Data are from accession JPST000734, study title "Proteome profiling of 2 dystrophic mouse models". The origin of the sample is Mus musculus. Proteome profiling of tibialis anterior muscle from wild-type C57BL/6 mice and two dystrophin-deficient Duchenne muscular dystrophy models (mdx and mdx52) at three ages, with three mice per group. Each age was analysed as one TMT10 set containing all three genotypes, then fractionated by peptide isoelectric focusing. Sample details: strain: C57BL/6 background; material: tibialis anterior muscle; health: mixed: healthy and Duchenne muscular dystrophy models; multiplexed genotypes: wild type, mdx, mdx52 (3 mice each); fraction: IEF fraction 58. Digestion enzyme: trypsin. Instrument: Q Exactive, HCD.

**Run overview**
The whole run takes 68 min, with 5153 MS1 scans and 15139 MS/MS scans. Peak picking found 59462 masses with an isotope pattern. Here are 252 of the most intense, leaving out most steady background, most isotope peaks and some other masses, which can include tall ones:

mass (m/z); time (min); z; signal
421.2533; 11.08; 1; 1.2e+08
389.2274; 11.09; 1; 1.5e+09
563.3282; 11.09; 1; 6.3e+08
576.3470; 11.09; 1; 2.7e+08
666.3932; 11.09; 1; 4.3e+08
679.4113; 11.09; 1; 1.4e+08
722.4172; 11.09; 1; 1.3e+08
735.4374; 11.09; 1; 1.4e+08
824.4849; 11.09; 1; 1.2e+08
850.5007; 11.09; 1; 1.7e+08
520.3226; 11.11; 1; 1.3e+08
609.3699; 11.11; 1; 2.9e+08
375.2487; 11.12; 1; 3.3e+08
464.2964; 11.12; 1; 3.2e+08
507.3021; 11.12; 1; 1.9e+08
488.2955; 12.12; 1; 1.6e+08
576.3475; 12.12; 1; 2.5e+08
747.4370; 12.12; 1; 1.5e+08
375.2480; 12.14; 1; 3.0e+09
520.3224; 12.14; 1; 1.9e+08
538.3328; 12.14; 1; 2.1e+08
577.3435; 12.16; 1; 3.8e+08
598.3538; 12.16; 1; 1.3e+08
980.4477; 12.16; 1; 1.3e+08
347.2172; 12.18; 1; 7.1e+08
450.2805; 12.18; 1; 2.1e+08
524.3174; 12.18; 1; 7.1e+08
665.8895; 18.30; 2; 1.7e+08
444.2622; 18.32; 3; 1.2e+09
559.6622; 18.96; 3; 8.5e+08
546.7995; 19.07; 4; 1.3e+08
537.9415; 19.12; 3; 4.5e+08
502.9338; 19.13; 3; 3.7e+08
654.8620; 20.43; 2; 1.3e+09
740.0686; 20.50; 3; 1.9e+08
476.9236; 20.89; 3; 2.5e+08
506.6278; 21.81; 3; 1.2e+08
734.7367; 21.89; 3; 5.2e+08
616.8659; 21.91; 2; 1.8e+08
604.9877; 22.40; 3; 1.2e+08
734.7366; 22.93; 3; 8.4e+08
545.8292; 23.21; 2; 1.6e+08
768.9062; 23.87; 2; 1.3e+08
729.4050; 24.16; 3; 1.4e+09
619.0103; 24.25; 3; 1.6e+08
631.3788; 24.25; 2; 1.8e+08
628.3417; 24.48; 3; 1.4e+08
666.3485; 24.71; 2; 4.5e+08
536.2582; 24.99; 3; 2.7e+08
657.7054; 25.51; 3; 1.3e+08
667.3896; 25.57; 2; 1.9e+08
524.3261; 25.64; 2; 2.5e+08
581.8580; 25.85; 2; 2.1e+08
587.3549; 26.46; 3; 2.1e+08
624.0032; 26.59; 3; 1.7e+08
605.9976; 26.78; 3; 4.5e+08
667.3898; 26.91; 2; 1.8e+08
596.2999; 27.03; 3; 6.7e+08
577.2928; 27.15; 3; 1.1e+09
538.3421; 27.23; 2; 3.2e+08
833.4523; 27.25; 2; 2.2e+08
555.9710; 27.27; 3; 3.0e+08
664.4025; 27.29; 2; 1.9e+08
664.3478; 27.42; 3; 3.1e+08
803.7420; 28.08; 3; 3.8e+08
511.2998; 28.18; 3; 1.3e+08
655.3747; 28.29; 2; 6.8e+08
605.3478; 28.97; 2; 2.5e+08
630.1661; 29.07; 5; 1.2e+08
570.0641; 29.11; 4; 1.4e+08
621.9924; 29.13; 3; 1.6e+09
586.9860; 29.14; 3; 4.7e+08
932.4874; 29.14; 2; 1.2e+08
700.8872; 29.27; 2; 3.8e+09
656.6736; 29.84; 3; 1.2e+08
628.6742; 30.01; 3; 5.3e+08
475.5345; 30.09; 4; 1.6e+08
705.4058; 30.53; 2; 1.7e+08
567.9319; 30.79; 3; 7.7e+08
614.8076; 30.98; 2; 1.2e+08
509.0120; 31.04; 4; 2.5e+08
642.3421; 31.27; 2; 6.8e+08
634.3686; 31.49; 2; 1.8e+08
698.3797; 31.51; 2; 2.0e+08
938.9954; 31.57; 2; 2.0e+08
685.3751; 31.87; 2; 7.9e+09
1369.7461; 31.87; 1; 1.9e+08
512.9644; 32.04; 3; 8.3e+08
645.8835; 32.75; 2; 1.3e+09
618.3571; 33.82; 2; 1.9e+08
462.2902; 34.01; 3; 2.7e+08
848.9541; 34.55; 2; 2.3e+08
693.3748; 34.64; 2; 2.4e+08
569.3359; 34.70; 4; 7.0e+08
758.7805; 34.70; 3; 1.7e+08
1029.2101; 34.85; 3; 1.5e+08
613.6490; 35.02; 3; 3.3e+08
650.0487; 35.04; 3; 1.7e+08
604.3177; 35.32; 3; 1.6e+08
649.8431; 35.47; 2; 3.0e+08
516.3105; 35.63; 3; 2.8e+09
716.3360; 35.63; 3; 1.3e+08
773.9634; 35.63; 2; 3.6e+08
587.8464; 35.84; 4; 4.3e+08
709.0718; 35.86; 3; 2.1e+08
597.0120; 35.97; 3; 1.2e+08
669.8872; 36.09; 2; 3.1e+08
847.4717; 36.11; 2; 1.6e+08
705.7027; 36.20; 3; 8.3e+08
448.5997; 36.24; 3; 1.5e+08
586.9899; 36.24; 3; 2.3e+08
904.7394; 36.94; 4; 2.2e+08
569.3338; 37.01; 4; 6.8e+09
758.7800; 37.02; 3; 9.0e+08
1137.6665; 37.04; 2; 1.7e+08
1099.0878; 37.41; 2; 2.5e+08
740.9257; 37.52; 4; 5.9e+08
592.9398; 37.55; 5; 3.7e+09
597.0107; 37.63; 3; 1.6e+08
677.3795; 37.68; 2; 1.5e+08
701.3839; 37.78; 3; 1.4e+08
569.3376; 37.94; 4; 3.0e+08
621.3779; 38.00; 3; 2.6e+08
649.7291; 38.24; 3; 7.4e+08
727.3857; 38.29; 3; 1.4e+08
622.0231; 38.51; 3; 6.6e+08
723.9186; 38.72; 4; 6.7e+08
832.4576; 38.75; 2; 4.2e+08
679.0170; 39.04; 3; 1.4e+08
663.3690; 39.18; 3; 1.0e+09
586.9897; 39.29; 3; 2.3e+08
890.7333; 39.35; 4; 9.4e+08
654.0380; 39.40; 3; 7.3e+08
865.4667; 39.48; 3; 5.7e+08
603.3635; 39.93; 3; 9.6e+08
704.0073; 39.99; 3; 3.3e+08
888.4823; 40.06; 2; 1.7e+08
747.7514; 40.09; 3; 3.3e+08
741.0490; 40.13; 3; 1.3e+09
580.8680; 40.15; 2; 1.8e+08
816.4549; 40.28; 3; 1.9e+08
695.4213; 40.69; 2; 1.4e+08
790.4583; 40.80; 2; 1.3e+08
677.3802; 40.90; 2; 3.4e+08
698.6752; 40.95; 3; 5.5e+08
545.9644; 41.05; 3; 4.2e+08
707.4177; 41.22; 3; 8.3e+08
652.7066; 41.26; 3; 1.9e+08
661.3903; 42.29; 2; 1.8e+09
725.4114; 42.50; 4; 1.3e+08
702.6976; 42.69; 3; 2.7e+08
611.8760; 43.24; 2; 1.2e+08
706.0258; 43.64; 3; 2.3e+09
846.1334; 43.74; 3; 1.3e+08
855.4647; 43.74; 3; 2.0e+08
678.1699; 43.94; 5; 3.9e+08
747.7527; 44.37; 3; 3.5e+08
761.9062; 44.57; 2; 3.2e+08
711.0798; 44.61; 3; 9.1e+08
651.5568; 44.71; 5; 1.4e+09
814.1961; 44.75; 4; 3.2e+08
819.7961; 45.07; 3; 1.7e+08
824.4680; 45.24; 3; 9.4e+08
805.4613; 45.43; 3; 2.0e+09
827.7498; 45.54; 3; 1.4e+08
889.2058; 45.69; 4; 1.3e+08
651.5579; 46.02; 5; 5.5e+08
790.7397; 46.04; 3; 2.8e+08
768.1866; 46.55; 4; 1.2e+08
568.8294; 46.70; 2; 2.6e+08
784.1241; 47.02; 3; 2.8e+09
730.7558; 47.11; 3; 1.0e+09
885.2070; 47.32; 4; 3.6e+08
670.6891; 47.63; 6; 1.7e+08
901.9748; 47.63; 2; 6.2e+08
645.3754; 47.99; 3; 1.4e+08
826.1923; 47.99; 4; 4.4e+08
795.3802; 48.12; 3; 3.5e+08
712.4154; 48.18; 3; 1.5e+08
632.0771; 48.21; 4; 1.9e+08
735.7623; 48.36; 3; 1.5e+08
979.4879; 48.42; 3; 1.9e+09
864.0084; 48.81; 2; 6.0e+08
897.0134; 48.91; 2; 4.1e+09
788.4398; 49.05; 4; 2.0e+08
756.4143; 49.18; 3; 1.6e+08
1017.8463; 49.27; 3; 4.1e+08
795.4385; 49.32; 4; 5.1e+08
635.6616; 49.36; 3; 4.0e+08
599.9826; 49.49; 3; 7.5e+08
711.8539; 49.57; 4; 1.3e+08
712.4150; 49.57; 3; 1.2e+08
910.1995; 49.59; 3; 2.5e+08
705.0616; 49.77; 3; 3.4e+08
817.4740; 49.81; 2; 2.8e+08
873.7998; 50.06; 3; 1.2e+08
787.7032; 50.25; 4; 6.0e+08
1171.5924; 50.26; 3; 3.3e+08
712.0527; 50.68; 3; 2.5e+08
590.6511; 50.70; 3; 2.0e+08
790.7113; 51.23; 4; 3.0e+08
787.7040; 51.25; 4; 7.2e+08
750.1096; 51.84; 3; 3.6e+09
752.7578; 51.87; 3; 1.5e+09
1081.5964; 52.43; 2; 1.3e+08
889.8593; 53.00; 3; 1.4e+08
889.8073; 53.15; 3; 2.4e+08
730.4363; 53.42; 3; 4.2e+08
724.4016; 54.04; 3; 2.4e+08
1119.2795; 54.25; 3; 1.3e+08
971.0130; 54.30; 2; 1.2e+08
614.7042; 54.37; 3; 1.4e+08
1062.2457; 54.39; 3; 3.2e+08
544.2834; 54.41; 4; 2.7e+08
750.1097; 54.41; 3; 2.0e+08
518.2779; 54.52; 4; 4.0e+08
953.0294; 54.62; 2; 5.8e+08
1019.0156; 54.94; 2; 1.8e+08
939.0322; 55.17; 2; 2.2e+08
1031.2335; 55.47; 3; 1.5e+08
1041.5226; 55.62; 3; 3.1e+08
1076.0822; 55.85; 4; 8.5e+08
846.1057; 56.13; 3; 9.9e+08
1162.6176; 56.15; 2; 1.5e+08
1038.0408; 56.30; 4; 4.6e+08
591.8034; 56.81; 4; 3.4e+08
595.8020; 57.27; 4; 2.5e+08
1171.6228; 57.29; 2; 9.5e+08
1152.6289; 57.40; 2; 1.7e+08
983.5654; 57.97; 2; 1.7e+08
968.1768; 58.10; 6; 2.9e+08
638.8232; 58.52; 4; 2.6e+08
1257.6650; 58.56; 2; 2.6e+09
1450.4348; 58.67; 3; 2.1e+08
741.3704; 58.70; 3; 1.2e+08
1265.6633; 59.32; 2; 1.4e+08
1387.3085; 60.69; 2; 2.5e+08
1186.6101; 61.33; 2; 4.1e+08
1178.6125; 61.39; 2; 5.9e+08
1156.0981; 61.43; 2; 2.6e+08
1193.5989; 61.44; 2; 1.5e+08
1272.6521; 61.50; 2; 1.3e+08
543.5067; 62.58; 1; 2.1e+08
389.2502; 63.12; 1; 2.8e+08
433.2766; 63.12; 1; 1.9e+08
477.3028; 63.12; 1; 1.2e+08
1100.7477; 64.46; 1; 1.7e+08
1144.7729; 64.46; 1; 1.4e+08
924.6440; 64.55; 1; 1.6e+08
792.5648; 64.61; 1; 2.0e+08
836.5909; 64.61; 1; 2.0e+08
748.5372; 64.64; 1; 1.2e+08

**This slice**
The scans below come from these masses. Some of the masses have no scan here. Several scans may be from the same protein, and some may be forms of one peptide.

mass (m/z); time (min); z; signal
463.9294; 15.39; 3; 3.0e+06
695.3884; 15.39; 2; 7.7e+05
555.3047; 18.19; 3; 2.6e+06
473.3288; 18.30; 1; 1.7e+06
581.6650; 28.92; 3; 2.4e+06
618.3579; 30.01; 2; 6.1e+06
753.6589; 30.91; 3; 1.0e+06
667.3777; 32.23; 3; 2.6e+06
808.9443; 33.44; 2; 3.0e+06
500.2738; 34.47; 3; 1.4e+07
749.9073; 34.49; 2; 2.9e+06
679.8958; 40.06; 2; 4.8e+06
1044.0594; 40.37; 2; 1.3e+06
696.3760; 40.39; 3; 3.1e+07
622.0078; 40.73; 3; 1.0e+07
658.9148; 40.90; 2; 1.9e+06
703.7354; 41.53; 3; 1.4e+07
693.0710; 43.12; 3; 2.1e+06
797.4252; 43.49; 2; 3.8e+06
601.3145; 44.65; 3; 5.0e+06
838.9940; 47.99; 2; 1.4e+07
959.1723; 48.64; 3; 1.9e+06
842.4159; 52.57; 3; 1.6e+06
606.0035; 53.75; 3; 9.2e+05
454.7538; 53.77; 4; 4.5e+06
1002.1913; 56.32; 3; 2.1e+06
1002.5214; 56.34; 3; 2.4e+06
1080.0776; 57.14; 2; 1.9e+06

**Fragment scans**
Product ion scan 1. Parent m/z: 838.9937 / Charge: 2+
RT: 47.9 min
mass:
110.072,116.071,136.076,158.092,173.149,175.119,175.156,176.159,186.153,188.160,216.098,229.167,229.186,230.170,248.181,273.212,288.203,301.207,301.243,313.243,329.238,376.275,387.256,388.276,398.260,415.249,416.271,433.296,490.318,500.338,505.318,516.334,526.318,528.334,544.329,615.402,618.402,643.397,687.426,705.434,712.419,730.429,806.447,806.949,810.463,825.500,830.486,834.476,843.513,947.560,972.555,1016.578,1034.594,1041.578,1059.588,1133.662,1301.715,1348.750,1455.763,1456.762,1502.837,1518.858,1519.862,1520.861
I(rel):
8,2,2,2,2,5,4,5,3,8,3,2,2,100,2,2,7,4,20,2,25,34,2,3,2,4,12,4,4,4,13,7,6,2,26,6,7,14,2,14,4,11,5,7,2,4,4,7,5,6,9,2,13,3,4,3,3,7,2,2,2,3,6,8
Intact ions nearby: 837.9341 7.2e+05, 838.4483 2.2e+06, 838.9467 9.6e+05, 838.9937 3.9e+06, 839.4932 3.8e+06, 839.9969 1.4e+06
Assignment: [+229.1629]-VSQVSLESLEK[+229.1629]
Estimated confidence: 99%
From: Nestin (Nes, Q6P5H2)
Ion assignments:
internal-SQ 216.098
tag ion 230.170
a1 301.243
b1 329.238
y1 376.275
a2 388.276
b2-H2O 398.260
b2 416.271
y2 505.318
a3 516.334
b3-H2O 526.318
b3 544.329
a4 615.402
y3 618.402
b4 643.397
y4-H2O 687.426
y4 705.434
b5-H2O 712.419
b5 730.429
b6-H2O 825.500
precursor-NH3++ 830.486
y5 834.476
b6 843.513
y6 947.560
b7 972.555
y7-H2O 1016.578
y7 1034.594
b8-H2O 1041.578
b8 1059.588
y8 1133.662
b10 1301.715
y10 1348.750

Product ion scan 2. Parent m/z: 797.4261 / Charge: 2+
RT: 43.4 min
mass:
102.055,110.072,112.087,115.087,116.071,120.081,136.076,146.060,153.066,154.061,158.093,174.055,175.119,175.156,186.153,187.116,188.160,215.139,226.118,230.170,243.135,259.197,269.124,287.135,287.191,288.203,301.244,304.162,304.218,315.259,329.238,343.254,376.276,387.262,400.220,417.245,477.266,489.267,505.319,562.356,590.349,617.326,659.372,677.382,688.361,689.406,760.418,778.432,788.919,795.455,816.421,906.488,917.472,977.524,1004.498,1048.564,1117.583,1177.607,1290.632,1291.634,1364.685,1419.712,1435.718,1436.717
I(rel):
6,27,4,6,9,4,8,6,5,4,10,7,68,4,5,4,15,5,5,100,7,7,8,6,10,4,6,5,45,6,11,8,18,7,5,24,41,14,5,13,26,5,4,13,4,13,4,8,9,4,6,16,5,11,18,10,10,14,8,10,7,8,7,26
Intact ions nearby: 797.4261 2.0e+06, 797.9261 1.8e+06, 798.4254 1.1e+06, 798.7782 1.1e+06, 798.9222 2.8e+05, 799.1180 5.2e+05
Assignment: [+229.1629]-GW[+3.9949]LSTQAAELER
Estimated confidence: 90%
From: Nestin (Nes, Q6P5H2)
Ion assignments:
Imm-E 102.055
Imm-R-NH3 112.087
y1-NH3 158.093
y1 175.119
internal-EL-CO 215.139
tag ion 230.170
internal-EL 243.135
a1 259.197
y2-NH3 287.135
b1 287.191
y2 304.162
y3-NH3 400.220
y3 417.245
b2 477.266
a3 562.356
b3 590.349
y5 617.326
b4-H2O 659.372
b4 677.382
y6 688.361
b5-H2O 760.418
b5 778.432
precursor-NH3++ 788.919
y7 816.421
b6 906.488
y8 917.472
b7 977.524
y9 1004.498
b8 1048.564
y10 1117.583
b9 1177.607
y11-NH3 1290.632
y11-NH3 13C 1291.634

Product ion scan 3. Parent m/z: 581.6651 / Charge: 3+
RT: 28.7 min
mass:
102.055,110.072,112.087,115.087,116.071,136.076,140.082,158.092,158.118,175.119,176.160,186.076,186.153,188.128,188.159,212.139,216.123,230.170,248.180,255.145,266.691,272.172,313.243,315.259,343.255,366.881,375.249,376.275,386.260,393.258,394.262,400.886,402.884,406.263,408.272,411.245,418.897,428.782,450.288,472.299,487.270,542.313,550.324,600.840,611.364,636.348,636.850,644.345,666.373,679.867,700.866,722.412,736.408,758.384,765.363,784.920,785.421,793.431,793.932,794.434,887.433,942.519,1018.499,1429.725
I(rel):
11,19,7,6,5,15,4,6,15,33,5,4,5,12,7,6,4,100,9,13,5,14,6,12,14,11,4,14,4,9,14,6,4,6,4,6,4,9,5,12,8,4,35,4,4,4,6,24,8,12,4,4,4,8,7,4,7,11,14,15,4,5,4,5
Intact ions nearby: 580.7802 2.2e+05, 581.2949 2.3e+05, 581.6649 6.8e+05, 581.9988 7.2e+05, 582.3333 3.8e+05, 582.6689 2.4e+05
Assignment: [+229.1629]-IEGDNENK[+229.1629]LPR
Estimated confidence: 99%
From: RNA-binding protein FXR1 (Fxr1, Q61584)
Ion assignments:
Imm-E 102.055
Imm-R-NH3 112.087
y1-NH3 158.092
y1 175.119
tag ion 230.170
y2-NH3 255.145
y2 272.172
a1 315.259
b1 343.255
y5++ 428.782
b2 472.299
y7++ 550.324
y9++ 636.348
y9++ 13C 636.850
b4 644.345
b8++ 679.867
y10++ 700.866
b9++ 736.408
b5 758.384
b6 887.433

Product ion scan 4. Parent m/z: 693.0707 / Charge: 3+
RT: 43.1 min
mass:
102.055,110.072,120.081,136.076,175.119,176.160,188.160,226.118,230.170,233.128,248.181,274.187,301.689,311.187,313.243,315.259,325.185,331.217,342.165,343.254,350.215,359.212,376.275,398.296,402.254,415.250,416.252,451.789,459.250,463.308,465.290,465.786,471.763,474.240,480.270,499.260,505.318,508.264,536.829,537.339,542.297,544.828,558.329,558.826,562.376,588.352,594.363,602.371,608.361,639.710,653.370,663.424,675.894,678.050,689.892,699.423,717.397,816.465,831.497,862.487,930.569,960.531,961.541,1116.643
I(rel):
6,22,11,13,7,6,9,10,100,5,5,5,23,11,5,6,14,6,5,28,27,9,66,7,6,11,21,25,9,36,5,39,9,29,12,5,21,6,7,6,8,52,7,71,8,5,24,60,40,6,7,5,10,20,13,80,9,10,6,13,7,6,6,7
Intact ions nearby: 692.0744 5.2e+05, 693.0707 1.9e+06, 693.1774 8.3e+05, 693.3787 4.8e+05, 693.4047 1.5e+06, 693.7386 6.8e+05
Assignment: [+229.1629]-EDK[+229.1629]VWVYPPEK[+229.1629]
Estimated confidence: 99%
From: Hemopexin (Hpx, Q91X72)
Ion assignments:
Imm-E 102.055
Imm-Y 136.076
tag ion 230.170
y3++ 301.689
a1 331.217
y4++ 350.215
b1 359.212
y1 376.275
b3++ 416.252
b4++ 465.786
b2 474.240
y2 505.318
b5++ 558.826
y3 602.371
b6++ 608.361
b7++ 689.892
y4 699.423
b3 831.497
y5 862.487
b4 930.569
b5 1116.643

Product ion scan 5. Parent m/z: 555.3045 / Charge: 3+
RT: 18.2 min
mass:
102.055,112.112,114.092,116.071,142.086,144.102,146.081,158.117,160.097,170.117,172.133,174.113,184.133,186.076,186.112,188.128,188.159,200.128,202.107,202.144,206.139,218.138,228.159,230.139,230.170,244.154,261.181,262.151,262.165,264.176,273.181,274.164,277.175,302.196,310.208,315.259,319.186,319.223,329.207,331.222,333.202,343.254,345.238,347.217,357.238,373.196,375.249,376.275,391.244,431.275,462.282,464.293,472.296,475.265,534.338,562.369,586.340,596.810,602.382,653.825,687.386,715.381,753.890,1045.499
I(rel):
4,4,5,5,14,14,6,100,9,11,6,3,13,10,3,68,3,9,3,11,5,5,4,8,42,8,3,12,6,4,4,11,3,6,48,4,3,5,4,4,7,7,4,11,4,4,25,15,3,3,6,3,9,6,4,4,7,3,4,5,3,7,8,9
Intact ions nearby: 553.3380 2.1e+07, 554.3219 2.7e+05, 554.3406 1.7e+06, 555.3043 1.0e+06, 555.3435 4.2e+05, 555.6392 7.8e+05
Assignment: [+229.1629]-LENESQDSRK[+229.1629]
Estimated confidence: 99%
From: Nestin (Nes, Q6P5H2)
Ion assignments:
Imm-E 102.055
tag ion 230.170
y3++ 310.208
a1 315.259
b1 343.254
y1 376.275
b2 472.296
y6++ 475.265
b3 586.340
y8++ 596.810
y3-NH3 602.382
a4 687.386
b4 715.381
b7 1045.499

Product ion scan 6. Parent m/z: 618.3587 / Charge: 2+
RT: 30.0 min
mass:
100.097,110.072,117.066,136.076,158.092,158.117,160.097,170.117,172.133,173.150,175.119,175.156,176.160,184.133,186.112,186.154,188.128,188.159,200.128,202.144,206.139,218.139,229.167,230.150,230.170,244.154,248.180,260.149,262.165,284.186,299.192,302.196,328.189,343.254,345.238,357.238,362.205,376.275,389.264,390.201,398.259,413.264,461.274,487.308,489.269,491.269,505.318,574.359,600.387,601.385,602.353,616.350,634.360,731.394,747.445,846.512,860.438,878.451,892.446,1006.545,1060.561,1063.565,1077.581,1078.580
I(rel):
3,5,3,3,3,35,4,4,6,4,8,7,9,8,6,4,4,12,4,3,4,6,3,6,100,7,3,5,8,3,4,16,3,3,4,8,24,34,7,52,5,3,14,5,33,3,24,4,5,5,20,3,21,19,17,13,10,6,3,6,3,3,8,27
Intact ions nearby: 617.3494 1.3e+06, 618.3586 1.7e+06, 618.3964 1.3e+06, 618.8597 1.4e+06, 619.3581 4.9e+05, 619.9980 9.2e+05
Assignment: [+229.1629]-MGALEEK[+229.1629]
Estimated confidence: 55%
From: Liprin-alpha-3 (Ppfia3, P60469), if the peptide is right
Ion assignments:
tag ion 230.170
y1 376.275
a3 461.274
y2-H2O 487.308
b3 489.269
y2 505.318
a4 574.359
b4 602.353
y3-H2O 616.350
y3 634.360
b5 731.394
y4 747.445
b6 860.438

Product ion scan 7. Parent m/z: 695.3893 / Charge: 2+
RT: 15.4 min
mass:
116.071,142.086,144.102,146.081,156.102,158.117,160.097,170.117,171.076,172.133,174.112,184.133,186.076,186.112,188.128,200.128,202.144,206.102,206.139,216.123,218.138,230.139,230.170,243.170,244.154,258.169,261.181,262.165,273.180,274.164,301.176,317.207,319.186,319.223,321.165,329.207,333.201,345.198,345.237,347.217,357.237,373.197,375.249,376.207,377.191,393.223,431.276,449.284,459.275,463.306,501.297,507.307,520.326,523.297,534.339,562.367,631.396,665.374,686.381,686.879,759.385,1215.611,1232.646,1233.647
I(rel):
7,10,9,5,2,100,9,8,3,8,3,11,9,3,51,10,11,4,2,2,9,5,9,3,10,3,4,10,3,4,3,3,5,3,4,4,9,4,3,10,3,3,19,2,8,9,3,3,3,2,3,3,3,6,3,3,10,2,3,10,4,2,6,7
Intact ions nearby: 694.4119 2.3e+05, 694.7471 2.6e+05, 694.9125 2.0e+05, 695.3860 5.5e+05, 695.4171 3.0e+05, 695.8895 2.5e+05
Assignment: [+229.1629]-DREEPASK[+229.1629]
Estimated confidence: 90%
From: Lupus La protein homolog (Ssb, P32067)
Ion assignments:
tag ion 230.170
a1 317.207
b1 345.198
y2 463.306
b2 501.297
y7++ 523.297
y3 534.339
y4 631.396
precursor-H2O++ 686.381
precursor-NH3++ 686.879
b4 759.385

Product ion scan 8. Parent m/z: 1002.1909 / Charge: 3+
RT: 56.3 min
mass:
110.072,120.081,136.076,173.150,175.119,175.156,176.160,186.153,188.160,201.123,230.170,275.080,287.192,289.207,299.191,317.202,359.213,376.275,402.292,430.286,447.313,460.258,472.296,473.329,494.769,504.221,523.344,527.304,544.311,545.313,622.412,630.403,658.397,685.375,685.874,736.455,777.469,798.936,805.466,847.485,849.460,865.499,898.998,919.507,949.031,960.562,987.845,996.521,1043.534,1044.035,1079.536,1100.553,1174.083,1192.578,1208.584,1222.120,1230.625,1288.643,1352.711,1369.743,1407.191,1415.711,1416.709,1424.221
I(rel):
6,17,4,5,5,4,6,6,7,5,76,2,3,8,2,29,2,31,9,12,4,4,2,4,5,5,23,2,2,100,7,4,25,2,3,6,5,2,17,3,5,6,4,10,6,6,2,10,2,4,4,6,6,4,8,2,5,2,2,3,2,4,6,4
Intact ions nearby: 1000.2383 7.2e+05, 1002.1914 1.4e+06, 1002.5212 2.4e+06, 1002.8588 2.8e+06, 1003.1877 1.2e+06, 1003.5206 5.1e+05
Assignment: [+229.1629]-SLDLFNC[+57.0215]EVTNLNAYRENVFK[+229.1629]
Estimated confidence: 99%
From: Acidic leucine-rich nuclear phosphoprotein 32 family member A (Anp32a, O35381)
Ion assignments:
Imm-F 120.081
Imm-Y 136.076
internal-VT 201.123
tag ion 230.170
internal-NC[+57.0215] 275.080
a1 289.207
b1 317.202
y1 376.275
a2 402.292
b2 430.286
y2 523.344
b3-H2O 527.304
b3 545.313
y3 622.412
a4 630.403
b4 658.397
y9++ 685.375
y9++ 13C 685.874
y4 736.455
a5 777.469
y11++ 798.936
b5 805.466
y5-H2O 847.485
y12++ 849.460
y5 865.499
y13++ 898.998
b6 919.507
precursor-NH3+++ 996.521
y15++ 1043.534
y15++ 13C 1044.035
b7 1079.536
y16++ 1100.553
y17++ 1174.083
b8 1208.584
y18-NH3++ 1222.120
y18++ 1230.625
y9-NH3 1352.711
y9 1369.743

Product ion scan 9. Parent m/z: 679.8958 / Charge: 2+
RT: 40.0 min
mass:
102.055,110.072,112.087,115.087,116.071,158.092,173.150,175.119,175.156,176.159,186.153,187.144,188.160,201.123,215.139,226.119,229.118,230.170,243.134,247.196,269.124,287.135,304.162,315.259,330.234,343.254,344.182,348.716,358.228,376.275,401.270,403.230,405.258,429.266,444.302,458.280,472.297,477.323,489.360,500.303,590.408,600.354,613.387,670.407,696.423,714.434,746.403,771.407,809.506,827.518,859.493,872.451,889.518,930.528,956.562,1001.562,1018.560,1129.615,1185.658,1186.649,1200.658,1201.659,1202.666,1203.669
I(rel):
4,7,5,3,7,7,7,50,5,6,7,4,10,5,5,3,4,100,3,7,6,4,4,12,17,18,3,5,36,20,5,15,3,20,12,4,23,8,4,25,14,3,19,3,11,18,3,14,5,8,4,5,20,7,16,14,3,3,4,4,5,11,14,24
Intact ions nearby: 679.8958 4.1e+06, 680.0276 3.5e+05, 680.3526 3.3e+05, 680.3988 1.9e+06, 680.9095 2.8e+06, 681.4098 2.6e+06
Assignment: [+229.1629]-QAALTLEVER
Estimated confidence: 99%
From: TBC1 domain family member 1 (Tbc1d1, Q60949)
Ion assignments:
Imm-E 102.055
Imm-R-NH3 112.087
y1-NH3 158.092
y1 175.119
tag ion 230.170
y2-NH3 287.135
y2 304.162
a1 330.234
internal-TLE 344.182
b1 358.228
a2 401.270
y3 403.230
b2 429.266
b3 500.303
b4 613.387
b5-H2O 696.423
b5 714.434
y6 746.403
b6-H2O 809.506
b6 827.518
y7 859.493
y8 930.528
b7 956.562
y9 1001.562

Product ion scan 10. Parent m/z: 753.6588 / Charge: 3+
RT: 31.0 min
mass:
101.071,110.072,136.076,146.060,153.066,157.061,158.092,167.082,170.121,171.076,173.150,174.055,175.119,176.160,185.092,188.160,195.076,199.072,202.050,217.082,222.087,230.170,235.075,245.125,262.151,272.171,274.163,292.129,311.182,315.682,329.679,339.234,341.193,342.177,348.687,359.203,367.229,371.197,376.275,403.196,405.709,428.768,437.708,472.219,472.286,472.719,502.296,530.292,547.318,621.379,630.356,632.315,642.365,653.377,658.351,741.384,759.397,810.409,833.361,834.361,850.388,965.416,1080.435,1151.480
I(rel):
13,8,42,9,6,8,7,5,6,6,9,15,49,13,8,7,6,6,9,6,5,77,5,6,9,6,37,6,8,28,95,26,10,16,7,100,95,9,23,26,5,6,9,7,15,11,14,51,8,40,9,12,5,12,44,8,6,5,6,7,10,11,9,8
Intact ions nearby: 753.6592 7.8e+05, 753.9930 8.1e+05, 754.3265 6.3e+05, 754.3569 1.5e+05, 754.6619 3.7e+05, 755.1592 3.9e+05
Assignment: [+229.1629]-HYQM[+15.9949]SSEADDW[+31.9898]C[+57.0215]IPSR
Estimated confidence: 90%
From: [Pyruvate dehydrogenase (acetyl-transferring)] kinase isozyme 4, mitochondrial (Pdk4, O70571)
Ion assignments:
Imm-Q 101.071
Imm-H 110.072
Imm-Y 136.076
y1-NH3 158.092
internal-PS-H2O 167.082
y1 175.119
internal-PS 185.092
internal-SE-H2O 199.072
internal-SE 217.082
tag ion 230.170
internal-M[+15.9949]S 235.075
y2-NH3 245.125
y2 262.151
internal-YQ 292.129
b3++ 329.679
a1 339.234
y3-H2O 341.193
y3-NH3 342.177
y3 359.203
b1 367.229
b4++ 403.196
b5-H2O++ 437.708
y4 472.286
a2 502.296
b2 530.292
a3 630.356
y5 632.315
b3 658.351
b4-CH4SO 741.384
y6-NH3 833.361
y6 850.388
y7 965.416
y8 1080.435
y9 1151.480

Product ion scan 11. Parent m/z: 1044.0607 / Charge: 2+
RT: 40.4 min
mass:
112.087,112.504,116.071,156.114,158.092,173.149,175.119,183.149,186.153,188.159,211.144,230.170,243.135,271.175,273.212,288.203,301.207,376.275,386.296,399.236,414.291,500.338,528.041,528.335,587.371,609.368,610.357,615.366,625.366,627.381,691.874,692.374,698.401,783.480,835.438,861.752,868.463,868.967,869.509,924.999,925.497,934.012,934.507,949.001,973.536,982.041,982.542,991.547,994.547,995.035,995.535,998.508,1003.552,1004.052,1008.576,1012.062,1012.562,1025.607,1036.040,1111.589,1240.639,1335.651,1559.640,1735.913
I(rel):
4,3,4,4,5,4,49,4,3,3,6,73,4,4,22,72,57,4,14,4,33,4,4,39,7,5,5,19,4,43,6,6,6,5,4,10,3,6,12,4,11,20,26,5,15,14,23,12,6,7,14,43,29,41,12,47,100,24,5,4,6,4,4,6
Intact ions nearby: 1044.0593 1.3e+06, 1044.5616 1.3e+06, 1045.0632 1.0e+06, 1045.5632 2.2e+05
Assignment: [+229.1629]-ALNSM[+15.9949]GQDLERPLELR
Estimated confidence: 99%
From: Desmoglein-1 (DSG1, Q02413, Homo sapiens), a common contaminant
Ion assignments:
Imm-R-NH3 112.087
y1-NH3 158.092
y1 175.119
tag ion 230.170
y2-NH3 271.175
a1 273.212
y2 288.203
b1 301.207
a2 386.296
y3-H2O 399.236
b2 414.291
a3 500.338
b3 528.335
a4 587.371
y5-H2O 609.368
y5-NH3 610.357
b4 615.366
y5 627.381
b5-CH4SO 698.401
y6 783.480
b8-CH4SO 998.508
y8-NH3 1008.576
precursor-CH4SO++ 1012.062
precursor-CH4SO++ 13C 1012.562
y8 1025.607
b9-CH4SO 1111.589
b10-CH4SO 1240.639
b14-CH4SO 1735.913

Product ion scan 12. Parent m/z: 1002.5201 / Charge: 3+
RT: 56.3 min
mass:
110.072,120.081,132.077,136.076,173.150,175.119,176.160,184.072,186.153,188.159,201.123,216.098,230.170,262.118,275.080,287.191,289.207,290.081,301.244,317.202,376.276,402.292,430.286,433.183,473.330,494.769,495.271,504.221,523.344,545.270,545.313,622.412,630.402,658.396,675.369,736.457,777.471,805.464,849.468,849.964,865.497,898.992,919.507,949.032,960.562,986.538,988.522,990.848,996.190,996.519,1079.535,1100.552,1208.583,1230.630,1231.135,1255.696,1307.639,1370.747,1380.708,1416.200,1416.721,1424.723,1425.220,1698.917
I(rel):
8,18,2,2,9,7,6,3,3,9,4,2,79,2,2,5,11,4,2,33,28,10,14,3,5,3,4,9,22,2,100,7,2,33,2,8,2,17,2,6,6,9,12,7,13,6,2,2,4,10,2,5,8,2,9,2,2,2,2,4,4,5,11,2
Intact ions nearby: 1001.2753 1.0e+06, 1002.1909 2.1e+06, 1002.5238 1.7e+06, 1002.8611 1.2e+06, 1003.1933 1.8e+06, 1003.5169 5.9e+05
Assignment: [+229.1629]-SLDLFNC[+57.0215]EVTNLNAYRENVFK[+229.1629] with an M+1 precursor
Estimated confidence: 45%
Alternative assignments: [+229.1629]-SLDLFNC[+57.0215]EVTNLN[+0.9840]AYRENVFK[+229.1629], probability 30%; [+229.1629]-SLDLFNC[+57.0215]EVTN[+0.9840]LNAYRENVFK[+229.1629], probability 10%
From: Acidic leucine-rich nuclear phosphoprotein 32 family member A (Anp32a, O35381)
Ion assignments, taking the likeliest candidate:
Imm-F 120.081
Imm-Y 136.076
internal-VT 201.123
internal-TN 216.098
tag ion 230.170
internal-FN 262.118
internal-NC[+57.0215] 275.080
a1 289.207
internal-C[+57.0215]E 290.081
b1 317.202
y1 376.276
a2 402.292
b2 430.286
y2 523.344
b3 545.313
y3 622.412
a4 630.402
b4 658.396
y4 736.457
a5 777.471
b5 805.464
y12++ 849.468
y12++ 13C 849.964
y5 865.497
y13++ 898.992
b6 919.507
precursor-H2O+++ 996.190
precursor-NH3+++ 996.519
b7 1079.535
y16++ 1100.552
b8 1208.583
y18++ 1230.630
y18++ 13C 1231.135
y8 1255.696
b9 1307.639

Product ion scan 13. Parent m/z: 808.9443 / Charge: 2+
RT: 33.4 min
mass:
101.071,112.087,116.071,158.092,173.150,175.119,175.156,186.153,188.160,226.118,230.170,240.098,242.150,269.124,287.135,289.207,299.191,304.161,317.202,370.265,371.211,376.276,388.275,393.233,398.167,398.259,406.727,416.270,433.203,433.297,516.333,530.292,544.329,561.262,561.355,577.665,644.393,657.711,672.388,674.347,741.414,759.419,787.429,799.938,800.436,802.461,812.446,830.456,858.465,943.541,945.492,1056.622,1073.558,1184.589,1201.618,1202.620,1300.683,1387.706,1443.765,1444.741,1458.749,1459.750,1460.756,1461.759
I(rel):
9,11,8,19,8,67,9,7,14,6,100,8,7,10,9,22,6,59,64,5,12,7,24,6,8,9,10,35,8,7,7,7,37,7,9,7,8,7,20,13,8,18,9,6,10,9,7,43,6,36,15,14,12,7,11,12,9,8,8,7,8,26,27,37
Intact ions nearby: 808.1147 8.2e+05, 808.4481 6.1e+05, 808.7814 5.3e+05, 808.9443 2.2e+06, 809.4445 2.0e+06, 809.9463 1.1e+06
Assignment: [+229.1629]-SVQQSALLQEER
Estimated confidence: 99%
From: Solute carrier family 35, member E4 (Slc35e4, A0A0R4J0N3)
Ion assignments:
Imm-Q 101.071
Imm-R-NH3 112.087
y1-NH3 158.092
y1 175.119
tag ion 230.170
internal-LQ 242.150
y2-NH3 287.135
a1 289.207
y2 304.161
b1 317.202
a2 388.275
b2-H2O 398.259
b2 416.270
y3 433.203
a3 516.333
b3 544.329
y4 561.262
a4 644.393
b4 672.388
y5 674.347
b5-H2O 741.414
b5 759.419
y6 787.429
precursor-H2O++ 799.938
precursor-NH3++ 800.436
a6 802.461
b6-H2O 812.446
b6 830.456
y7 858.465
b7 943.541
y8 945.492
b8 1056.622
y9 1073.558
y10-NH3 1184.589
y10 1201.618
y10 13C 1202.620
y11 1300.683

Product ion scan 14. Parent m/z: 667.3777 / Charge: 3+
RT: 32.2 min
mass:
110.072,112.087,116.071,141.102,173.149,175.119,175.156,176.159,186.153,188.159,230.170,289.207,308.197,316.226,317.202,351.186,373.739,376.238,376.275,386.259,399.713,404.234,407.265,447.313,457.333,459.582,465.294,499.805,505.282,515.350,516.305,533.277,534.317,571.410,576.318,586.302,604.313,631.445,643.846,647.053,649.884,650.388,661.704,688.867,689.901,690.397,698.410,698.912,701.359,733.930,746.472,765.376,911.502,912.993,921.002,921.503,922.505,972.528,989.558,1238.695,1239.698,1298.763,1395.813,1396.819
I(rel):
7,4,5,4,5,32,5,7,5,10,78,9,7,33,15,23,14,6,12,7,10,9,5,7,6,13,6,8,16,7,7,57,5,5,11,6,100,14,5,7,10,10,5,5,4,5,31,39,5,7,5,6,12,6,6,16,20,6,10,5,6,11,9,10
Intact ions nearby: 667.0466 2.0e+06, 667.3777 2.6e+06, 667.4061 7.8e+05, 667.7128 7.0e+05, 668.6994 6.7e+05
Assignment: unknown

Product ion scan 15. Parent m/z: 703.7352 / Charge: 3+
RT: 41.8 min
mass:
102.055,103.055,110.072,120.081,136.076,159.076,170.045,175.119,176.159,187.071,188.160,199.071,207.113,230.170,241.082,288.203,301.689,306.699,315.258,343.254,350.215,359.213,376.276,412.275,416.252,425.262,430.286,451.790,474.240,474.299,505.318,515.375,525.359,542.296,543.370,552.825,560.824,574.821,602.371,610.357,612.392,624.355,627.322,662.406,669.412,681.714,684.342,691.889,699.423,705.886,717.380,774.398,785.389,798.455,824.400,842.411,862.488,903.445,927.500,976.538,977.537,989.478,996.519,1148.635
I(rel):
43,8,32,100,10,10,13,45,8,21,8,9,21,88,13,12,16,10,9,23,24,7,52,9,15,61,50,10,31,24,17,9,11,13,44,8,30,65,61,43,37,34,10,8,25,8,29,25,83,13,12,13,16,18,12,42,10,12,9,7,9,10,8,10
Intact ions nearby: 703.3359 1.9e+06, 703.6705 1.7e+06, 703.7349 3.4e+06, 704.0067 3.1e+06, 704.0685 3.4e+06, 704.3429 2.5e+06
Relative to scan 4, this peptide measures about 31.99 Da heavier. Shared peaks include scan 4's b3++, y1, y2, y3, y3++, y4, y4++ and y5. Moved by the same mass, divided by the ion's charge: that scan's b5 to 1148.635, b5++ to 574.821, b6++ to 624.355, b7++ to 705.886.
Assignment: [+229.1629]-EDK[+229.1629]VW[+31.9898]VYPPEK[+229.1629]
Estimated confidence: 90%
From: Hemopexin (Hpx, Q91X72)
Ion assignments:
Imm-E 102.055
Imm-Y 136.076
tag ion 230.170
y3++ 301.689
y4++ 350.215
b1 359.213
y1 376.276
b3++ 416.252
b2 474.240
y2 505.318
b5++ 574.821
y3 602.371
b6++ 624.355
y4 699.423
b7++ 705.886
y5 862.488
b5 1148.635

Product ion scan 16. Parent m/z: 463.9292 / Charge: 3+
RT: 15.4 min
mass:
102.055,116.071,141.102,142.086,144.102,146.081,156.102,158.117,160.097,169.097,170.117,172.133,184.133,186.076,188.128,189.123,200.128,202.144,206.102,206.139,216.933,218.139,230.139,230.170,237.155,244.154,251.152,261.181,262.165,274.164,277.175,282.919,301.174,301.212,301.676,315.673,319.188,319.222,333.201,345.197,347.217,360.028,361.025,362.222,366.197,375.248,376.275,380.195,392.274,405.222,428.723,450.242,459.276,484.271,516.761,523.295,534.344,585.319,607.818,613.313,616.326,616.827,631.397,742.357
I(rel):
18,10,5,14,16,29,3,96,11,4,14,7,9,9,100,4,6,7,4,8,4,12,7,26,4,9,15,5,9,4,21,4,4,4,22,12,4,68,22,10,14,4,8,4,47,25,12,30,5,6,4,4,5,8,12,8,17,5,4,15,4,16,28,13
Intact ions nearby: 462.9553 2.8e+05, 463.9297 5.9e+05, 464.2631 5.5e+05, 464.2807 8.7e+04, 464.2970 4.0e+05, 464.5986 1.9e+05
The same neutral mass as scan 7, in a different charge state and at about the same time. Shared peaks include that scan's b1, y3, y4 and y7++.
Assignment: [+229.1629]-DREEPASK[+229.1629]
Estimated confidence: 99%
From: Lupus La protein homolog (Ssb, P32067)
Ion assignments:
Imm-E 102.055
tag ion 230.170
b2++ 251.152
b3++ 315.673
b1 345.197
y1 376.275
b4++ 380.195
b5++ 428.723
b2-NH3 484.271
y7++ 523.295
y3 534.344
b3-NH3 613.313
y4 631.397
b4-NH3 742.357

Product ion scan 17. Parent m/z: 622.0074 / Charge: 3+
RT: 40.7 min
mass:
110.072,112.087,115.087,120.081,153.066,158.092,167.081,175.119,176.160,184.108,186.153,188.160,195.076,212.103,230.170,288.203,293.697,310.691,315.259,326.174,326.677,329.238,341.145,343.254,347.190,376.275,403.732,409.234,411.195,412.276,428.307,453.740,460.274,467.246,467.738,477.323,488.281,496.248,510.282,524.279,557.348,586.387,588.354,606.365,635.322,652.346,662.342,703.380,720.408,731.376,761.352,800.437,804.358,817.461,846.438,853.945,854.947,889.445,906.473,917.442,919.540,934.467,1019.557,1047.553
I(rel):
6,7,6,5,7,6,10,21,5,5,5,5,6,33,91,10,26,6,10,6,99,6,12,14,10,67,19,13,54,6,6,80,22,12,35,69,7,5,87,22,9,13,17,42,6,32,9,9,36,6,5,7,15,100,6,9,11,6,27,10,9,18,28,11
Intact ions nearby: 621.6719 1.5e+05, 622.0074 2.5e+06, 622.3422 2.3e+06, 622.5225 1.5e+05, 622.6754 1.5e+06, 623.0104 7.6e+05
Assignment: not identified

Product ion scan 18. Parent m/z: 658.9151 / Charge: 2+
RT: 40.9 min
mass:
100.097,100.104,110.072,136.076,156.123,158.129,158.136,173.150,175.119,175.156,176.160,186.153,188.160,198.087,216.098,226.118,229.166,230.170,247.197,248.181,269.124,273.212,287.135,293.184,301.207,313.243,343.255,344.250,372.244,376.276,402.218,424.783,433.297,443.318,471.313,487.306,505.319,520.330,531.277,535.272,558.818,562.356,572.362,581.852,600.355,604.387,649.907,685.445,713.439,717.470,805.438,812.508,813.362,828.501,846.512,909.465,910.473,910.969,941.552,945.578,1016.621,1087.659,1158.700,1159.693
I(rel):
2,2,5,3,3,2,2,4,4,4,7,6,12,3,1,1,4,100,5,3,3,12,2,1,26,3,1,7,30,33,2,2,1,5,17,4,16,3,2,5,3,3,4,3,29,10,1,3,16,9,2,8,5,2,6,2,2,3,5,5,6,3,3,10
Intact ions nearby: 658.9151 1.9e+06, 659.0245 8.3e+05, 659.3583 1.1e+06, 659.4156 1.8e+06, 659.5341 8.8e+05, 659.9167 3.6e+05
Assignment: [+229.1629]-AAVELVEK[+229.1629]
Estimated confidence: 99%
From: Monofunctional C1-tetrahydrofolate synthase, mitochondrial (Mthfd1l, Q3V3R1)
Ion assignments:
tag ion 230.170
a1 273.212
b1 301.207
a2 344.250
b2 372.244
y1 376.276
a3 443.318
b3 471.313
y2-H2O 487.306
y2 505.319
a4 572.362
b4 600.355
y3 604.387
precursor-H2O++ 649.907
a5 685.445
b5 713.439
y4 717.470
b6 812.508
y5-H2O 828.501
y5 846.512
b7 941.552
y6 945.578
y7 1016.621

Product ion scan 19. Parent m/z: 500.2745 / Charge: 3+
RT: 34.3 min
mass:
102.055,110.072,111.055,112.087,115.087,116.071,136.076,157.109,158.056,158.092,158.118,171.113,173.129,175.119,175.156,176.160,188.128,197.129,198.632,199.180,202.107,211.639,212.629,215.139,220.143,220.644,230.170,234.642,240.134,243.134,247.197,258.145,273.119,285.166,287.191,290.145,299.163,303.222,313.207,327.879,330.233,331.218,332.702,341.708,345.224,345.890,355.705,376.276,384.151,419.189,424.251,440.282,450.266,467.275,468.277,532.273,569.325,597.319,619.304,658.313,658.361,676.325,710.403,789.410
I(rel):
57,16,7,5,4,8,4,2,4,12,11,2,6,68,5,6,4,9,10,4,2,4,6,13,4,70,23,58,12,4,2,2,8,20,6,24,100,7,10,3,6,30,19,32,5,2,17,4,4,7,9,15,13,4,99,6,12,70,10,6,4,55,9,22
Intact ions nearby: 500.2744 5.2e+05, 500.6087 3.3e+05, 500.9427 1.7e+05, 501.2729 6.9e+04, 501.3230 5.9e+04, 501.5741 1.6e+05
Assignment: [+229.1629]-THEILGSLEDR
Estimated confidence: 99%
From: Nestin (Nes, Q6P5H2)
Ion assignments:
Imm-E 102.055
Imm-H 110.072
Imm-R-NH3 112.087
y1-H2O 157.109
y1-NH3 158.092
internal-LG 171.113
y1 175.119
internal-EI-CO 215.139
tag ion 230.170
b2++ 234.642
internal-LGS-H2O 240.134
internal-EI 243.134
internal-LGS 258.145
y2-NH3 273.119
y2 290.145
b3++ 299.163
a1 303.222
b1 331.218
b4++ 355.705
y3 419.189
a2 440.282
b2-H2O 450.266
b2 468.277
y4 532.273
a3 569.325
b3 597.319
y5 619.304
y6-H2O 658.313
y6 676.325
b4 710.403
y7 789.410

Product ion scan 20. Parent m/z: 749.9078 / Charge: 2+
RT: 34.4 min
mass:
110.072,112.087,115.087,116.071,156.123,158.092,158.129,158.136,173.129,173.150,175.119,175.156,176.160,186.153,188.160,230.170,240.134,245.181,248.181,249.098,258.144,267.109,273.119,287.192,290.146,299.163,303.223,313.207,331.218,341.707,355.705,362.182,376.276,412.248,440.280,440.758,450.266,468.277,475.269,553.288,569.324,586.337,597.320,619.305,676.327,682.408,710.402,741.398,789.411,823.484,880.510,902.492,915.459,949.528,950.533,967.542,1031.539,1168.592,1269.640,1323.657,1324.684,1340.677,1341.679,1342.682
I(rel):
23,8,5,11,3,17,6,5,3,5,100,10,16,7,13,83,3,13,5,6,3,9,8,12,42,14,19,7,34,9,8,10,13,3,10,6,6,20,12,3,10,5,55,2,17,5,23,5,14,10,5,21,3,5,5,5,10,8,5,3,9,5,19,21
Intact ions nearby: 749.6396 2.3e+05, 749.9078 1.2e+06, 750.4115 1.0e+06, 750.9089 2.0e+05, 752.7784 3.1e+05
The same neutral mass as scan 19, at another charge and at about the same time. Shared peaks include that scan's b2, b3, b4, y1, y2, y5, y6 and y7.
Assignment: [+229.1629]-THEILGSLEDR
Estimated confidence: 99%
From: Nestin (Nes, Q6P5H2)
Ion assignments:
Imm-H 110.072
Imm-R-NH3 112.087
y1-NH3 158.092
y1 175.119
tag ion 230.170
internal-LGS-H2O 240.134
internal-HE-H2O 249.098
internal-LGS 258.144
internal-HE 267.109
y2-NH3 273.119
y2 290.146
a1 303.223
b1 331.218
b5++ 412.248
a2 440.280
b6++ 440.758
b2-H2O 450.266
b2 468.277
b7-H2O++ 475.269
a3 569.324
b3 597.320
y5 619.305
y6 676.327
a4 682.408
b4 710.402
precursor-NH3++ 741.398
y7 789.411
b5 823.484
b6 880.510
y8 902.492
b7-H2O 949.528
b7-H2O 13C 950.533
b7 967.542
y9 1031.539
y10 1168.592
b10 1324.684

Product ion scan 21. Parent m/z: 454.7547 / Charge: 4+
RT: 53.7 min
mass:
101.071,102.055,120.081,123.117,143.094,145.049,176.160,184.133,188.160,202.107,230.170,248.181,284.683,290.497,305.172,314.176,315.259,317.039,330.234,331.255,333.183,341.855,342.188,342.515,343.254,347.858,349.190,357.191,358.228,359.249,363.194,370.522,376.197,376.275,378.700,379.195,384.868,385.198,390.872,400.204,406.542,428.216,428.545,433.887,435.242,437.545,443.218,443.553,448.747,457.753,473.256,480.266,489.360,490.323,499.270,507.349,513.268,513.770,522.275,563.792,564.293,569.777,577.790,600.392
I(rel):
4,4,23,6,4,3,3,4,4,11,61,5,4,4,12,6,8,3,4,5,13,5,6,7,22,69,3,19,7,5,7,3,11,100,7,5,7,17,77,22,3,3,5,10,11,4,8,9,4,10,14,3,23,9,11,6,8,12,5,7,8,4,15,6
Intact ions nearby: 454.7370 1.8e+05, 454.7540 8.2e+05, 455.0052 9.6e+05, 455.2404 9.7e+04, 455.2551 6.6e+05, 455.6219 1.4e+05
Assignment: [+229.1629]-LFQTALQEEIK[+229.1629] with a calcium ion in place of two protons (+37.947 Da) (unlocalised)
Estimated confidence: 90%
From: Ras GTPase-activating-like protein IQGAP1 (Iqgap1, Q9JKF1)
Ion assignments:
Imm-Q 101.071
Imm-E 102.055
Imm-F 120.081
tag ion 230.170
a1 315.259
b1 343.254
y1-NH3 359.249
y1 376.275
y2 489.360
b2 490.323
y6++ 513.770
y3-H2O 600.392

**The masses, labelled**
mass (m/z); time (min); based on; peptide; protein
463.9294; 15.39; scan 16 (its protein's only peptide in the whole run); [+229.1629]-DREEPASK[+229.1629]; Ssb (rests on one peptide)
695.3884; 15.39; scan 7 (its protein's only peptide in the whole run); [+229.1629]-DREEPASK[+229.1629]; Ssb (rests on one peptide)
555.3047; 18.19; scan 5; [+229.1629]-LENESQDSRK[+229.1629]; Nes
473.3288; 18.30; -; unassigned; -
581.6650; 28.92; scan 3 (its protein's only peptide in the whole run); [+229.1629]-IEGDNENK[+229.1629]LPR; Fxr1 (rests on one peptide)
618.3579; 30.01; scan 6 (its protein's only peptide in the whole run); [+229.1629]-MGALEEK[+229.1629] (uncertain); Ppfia3, if the peptide is right (rests on one peptide)
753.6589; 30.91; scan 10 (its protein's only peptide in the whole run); [+229.1629]-HYQM[+15.9949]SSEADDW[+31.9898]C[+57.0215]IPSR; Pdk4 (rests on one peptide)
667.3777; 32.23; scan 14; unassigned; -
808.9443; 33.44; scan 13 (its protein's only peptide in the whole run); [+229.1629]-SVQQSALLQEER; Slc35e4 (rests on one peptide)
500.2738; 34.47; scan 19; [+229.1629]-THEILGSLEDR; Nes
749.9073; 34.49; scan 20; [+229.1629]-THEILGSLEDR; Nes
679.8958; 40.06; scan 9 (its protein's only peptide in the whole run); [+229.1629]-QAALTLEVER; Tbc1d1 (rests on one peptide)
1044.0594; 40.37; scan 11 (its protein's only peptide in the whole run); [+229.1629]-ALNSM[+15.9949]GQDLERPLELR; DSG1 of Homo sapiens, a contaminant (rests on one peptide)
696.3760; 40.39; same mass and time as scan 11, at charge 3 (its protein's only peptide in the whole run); [+229.1629]-ALNSM[+15.9949]GQDLERPLELR; DSG1 of Homo sapiens, a contaminant (rests on one peptide)
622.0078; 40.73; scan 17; unassigned; -
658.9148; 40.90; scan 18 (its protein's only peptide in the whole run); [+229.1629]-AAVELVEK[+229.1629]; Mthfd1l (rests on one peptide)
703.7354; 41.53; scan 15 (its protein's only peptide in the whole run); [+229.1629]-EDK[+229.1629]VW[+31.9898]VYPPEK[+229.1629]; Hpx (rests on one peptide)
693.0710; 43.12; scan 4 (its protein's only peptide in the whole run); [+229.1629]-EDK[+229.1629]VWVYPPEK[+229.1629]; Hpx (rests on one peptide)
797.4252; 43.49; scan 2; [+229.1629]-GW[+3.9949]LSTQAAELER; Nes
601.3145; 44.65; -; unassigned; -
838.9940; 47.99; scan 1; [+229.1629]-VSQVSLESLEK[+229.1629]; Nes
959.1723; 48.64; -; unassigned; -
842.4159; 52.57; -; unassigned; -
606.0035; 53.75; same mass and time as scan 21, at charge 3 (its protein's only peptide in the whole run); [+229.1629]-LFQTALQEEIK[+229.1629] plus a calcium ion in place of two protons (+37.947 Da), site not determined; Iqgap1 (rests on one peptide)
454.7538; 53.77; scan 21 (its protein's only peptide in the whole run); [+229.1629]-LFQTALQEEIK[+229.1629] with a calcium ion in place of two protons (+37.947 Da); the site is not settled; Iqgap1 (rests on one peptide)
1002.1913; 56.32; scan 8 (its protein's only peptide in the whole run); [+229.1629]-SLDLFNC[+57.0215]EVTNLNAYRENVFK[+229.1629]; Anp32a (rests on one peptide)
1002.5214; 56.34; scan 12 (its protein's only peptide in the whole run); [+229.1629]-SLDLFNC[+57.0215]EVTNLNAYRENVFK[+229.1629] with an M+1 precursor (modification uncertain); Anp32a (rests on one peptide)
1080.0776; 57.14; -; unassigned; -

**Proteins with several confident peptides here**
- Scans 1, 2, 5, 19 and 20: 4 peptides of Nestin (Nes, Q6P5H2). These scans cover residues 124-135, 879-889, 913-923 and 1000-1009 of its 1864 residues.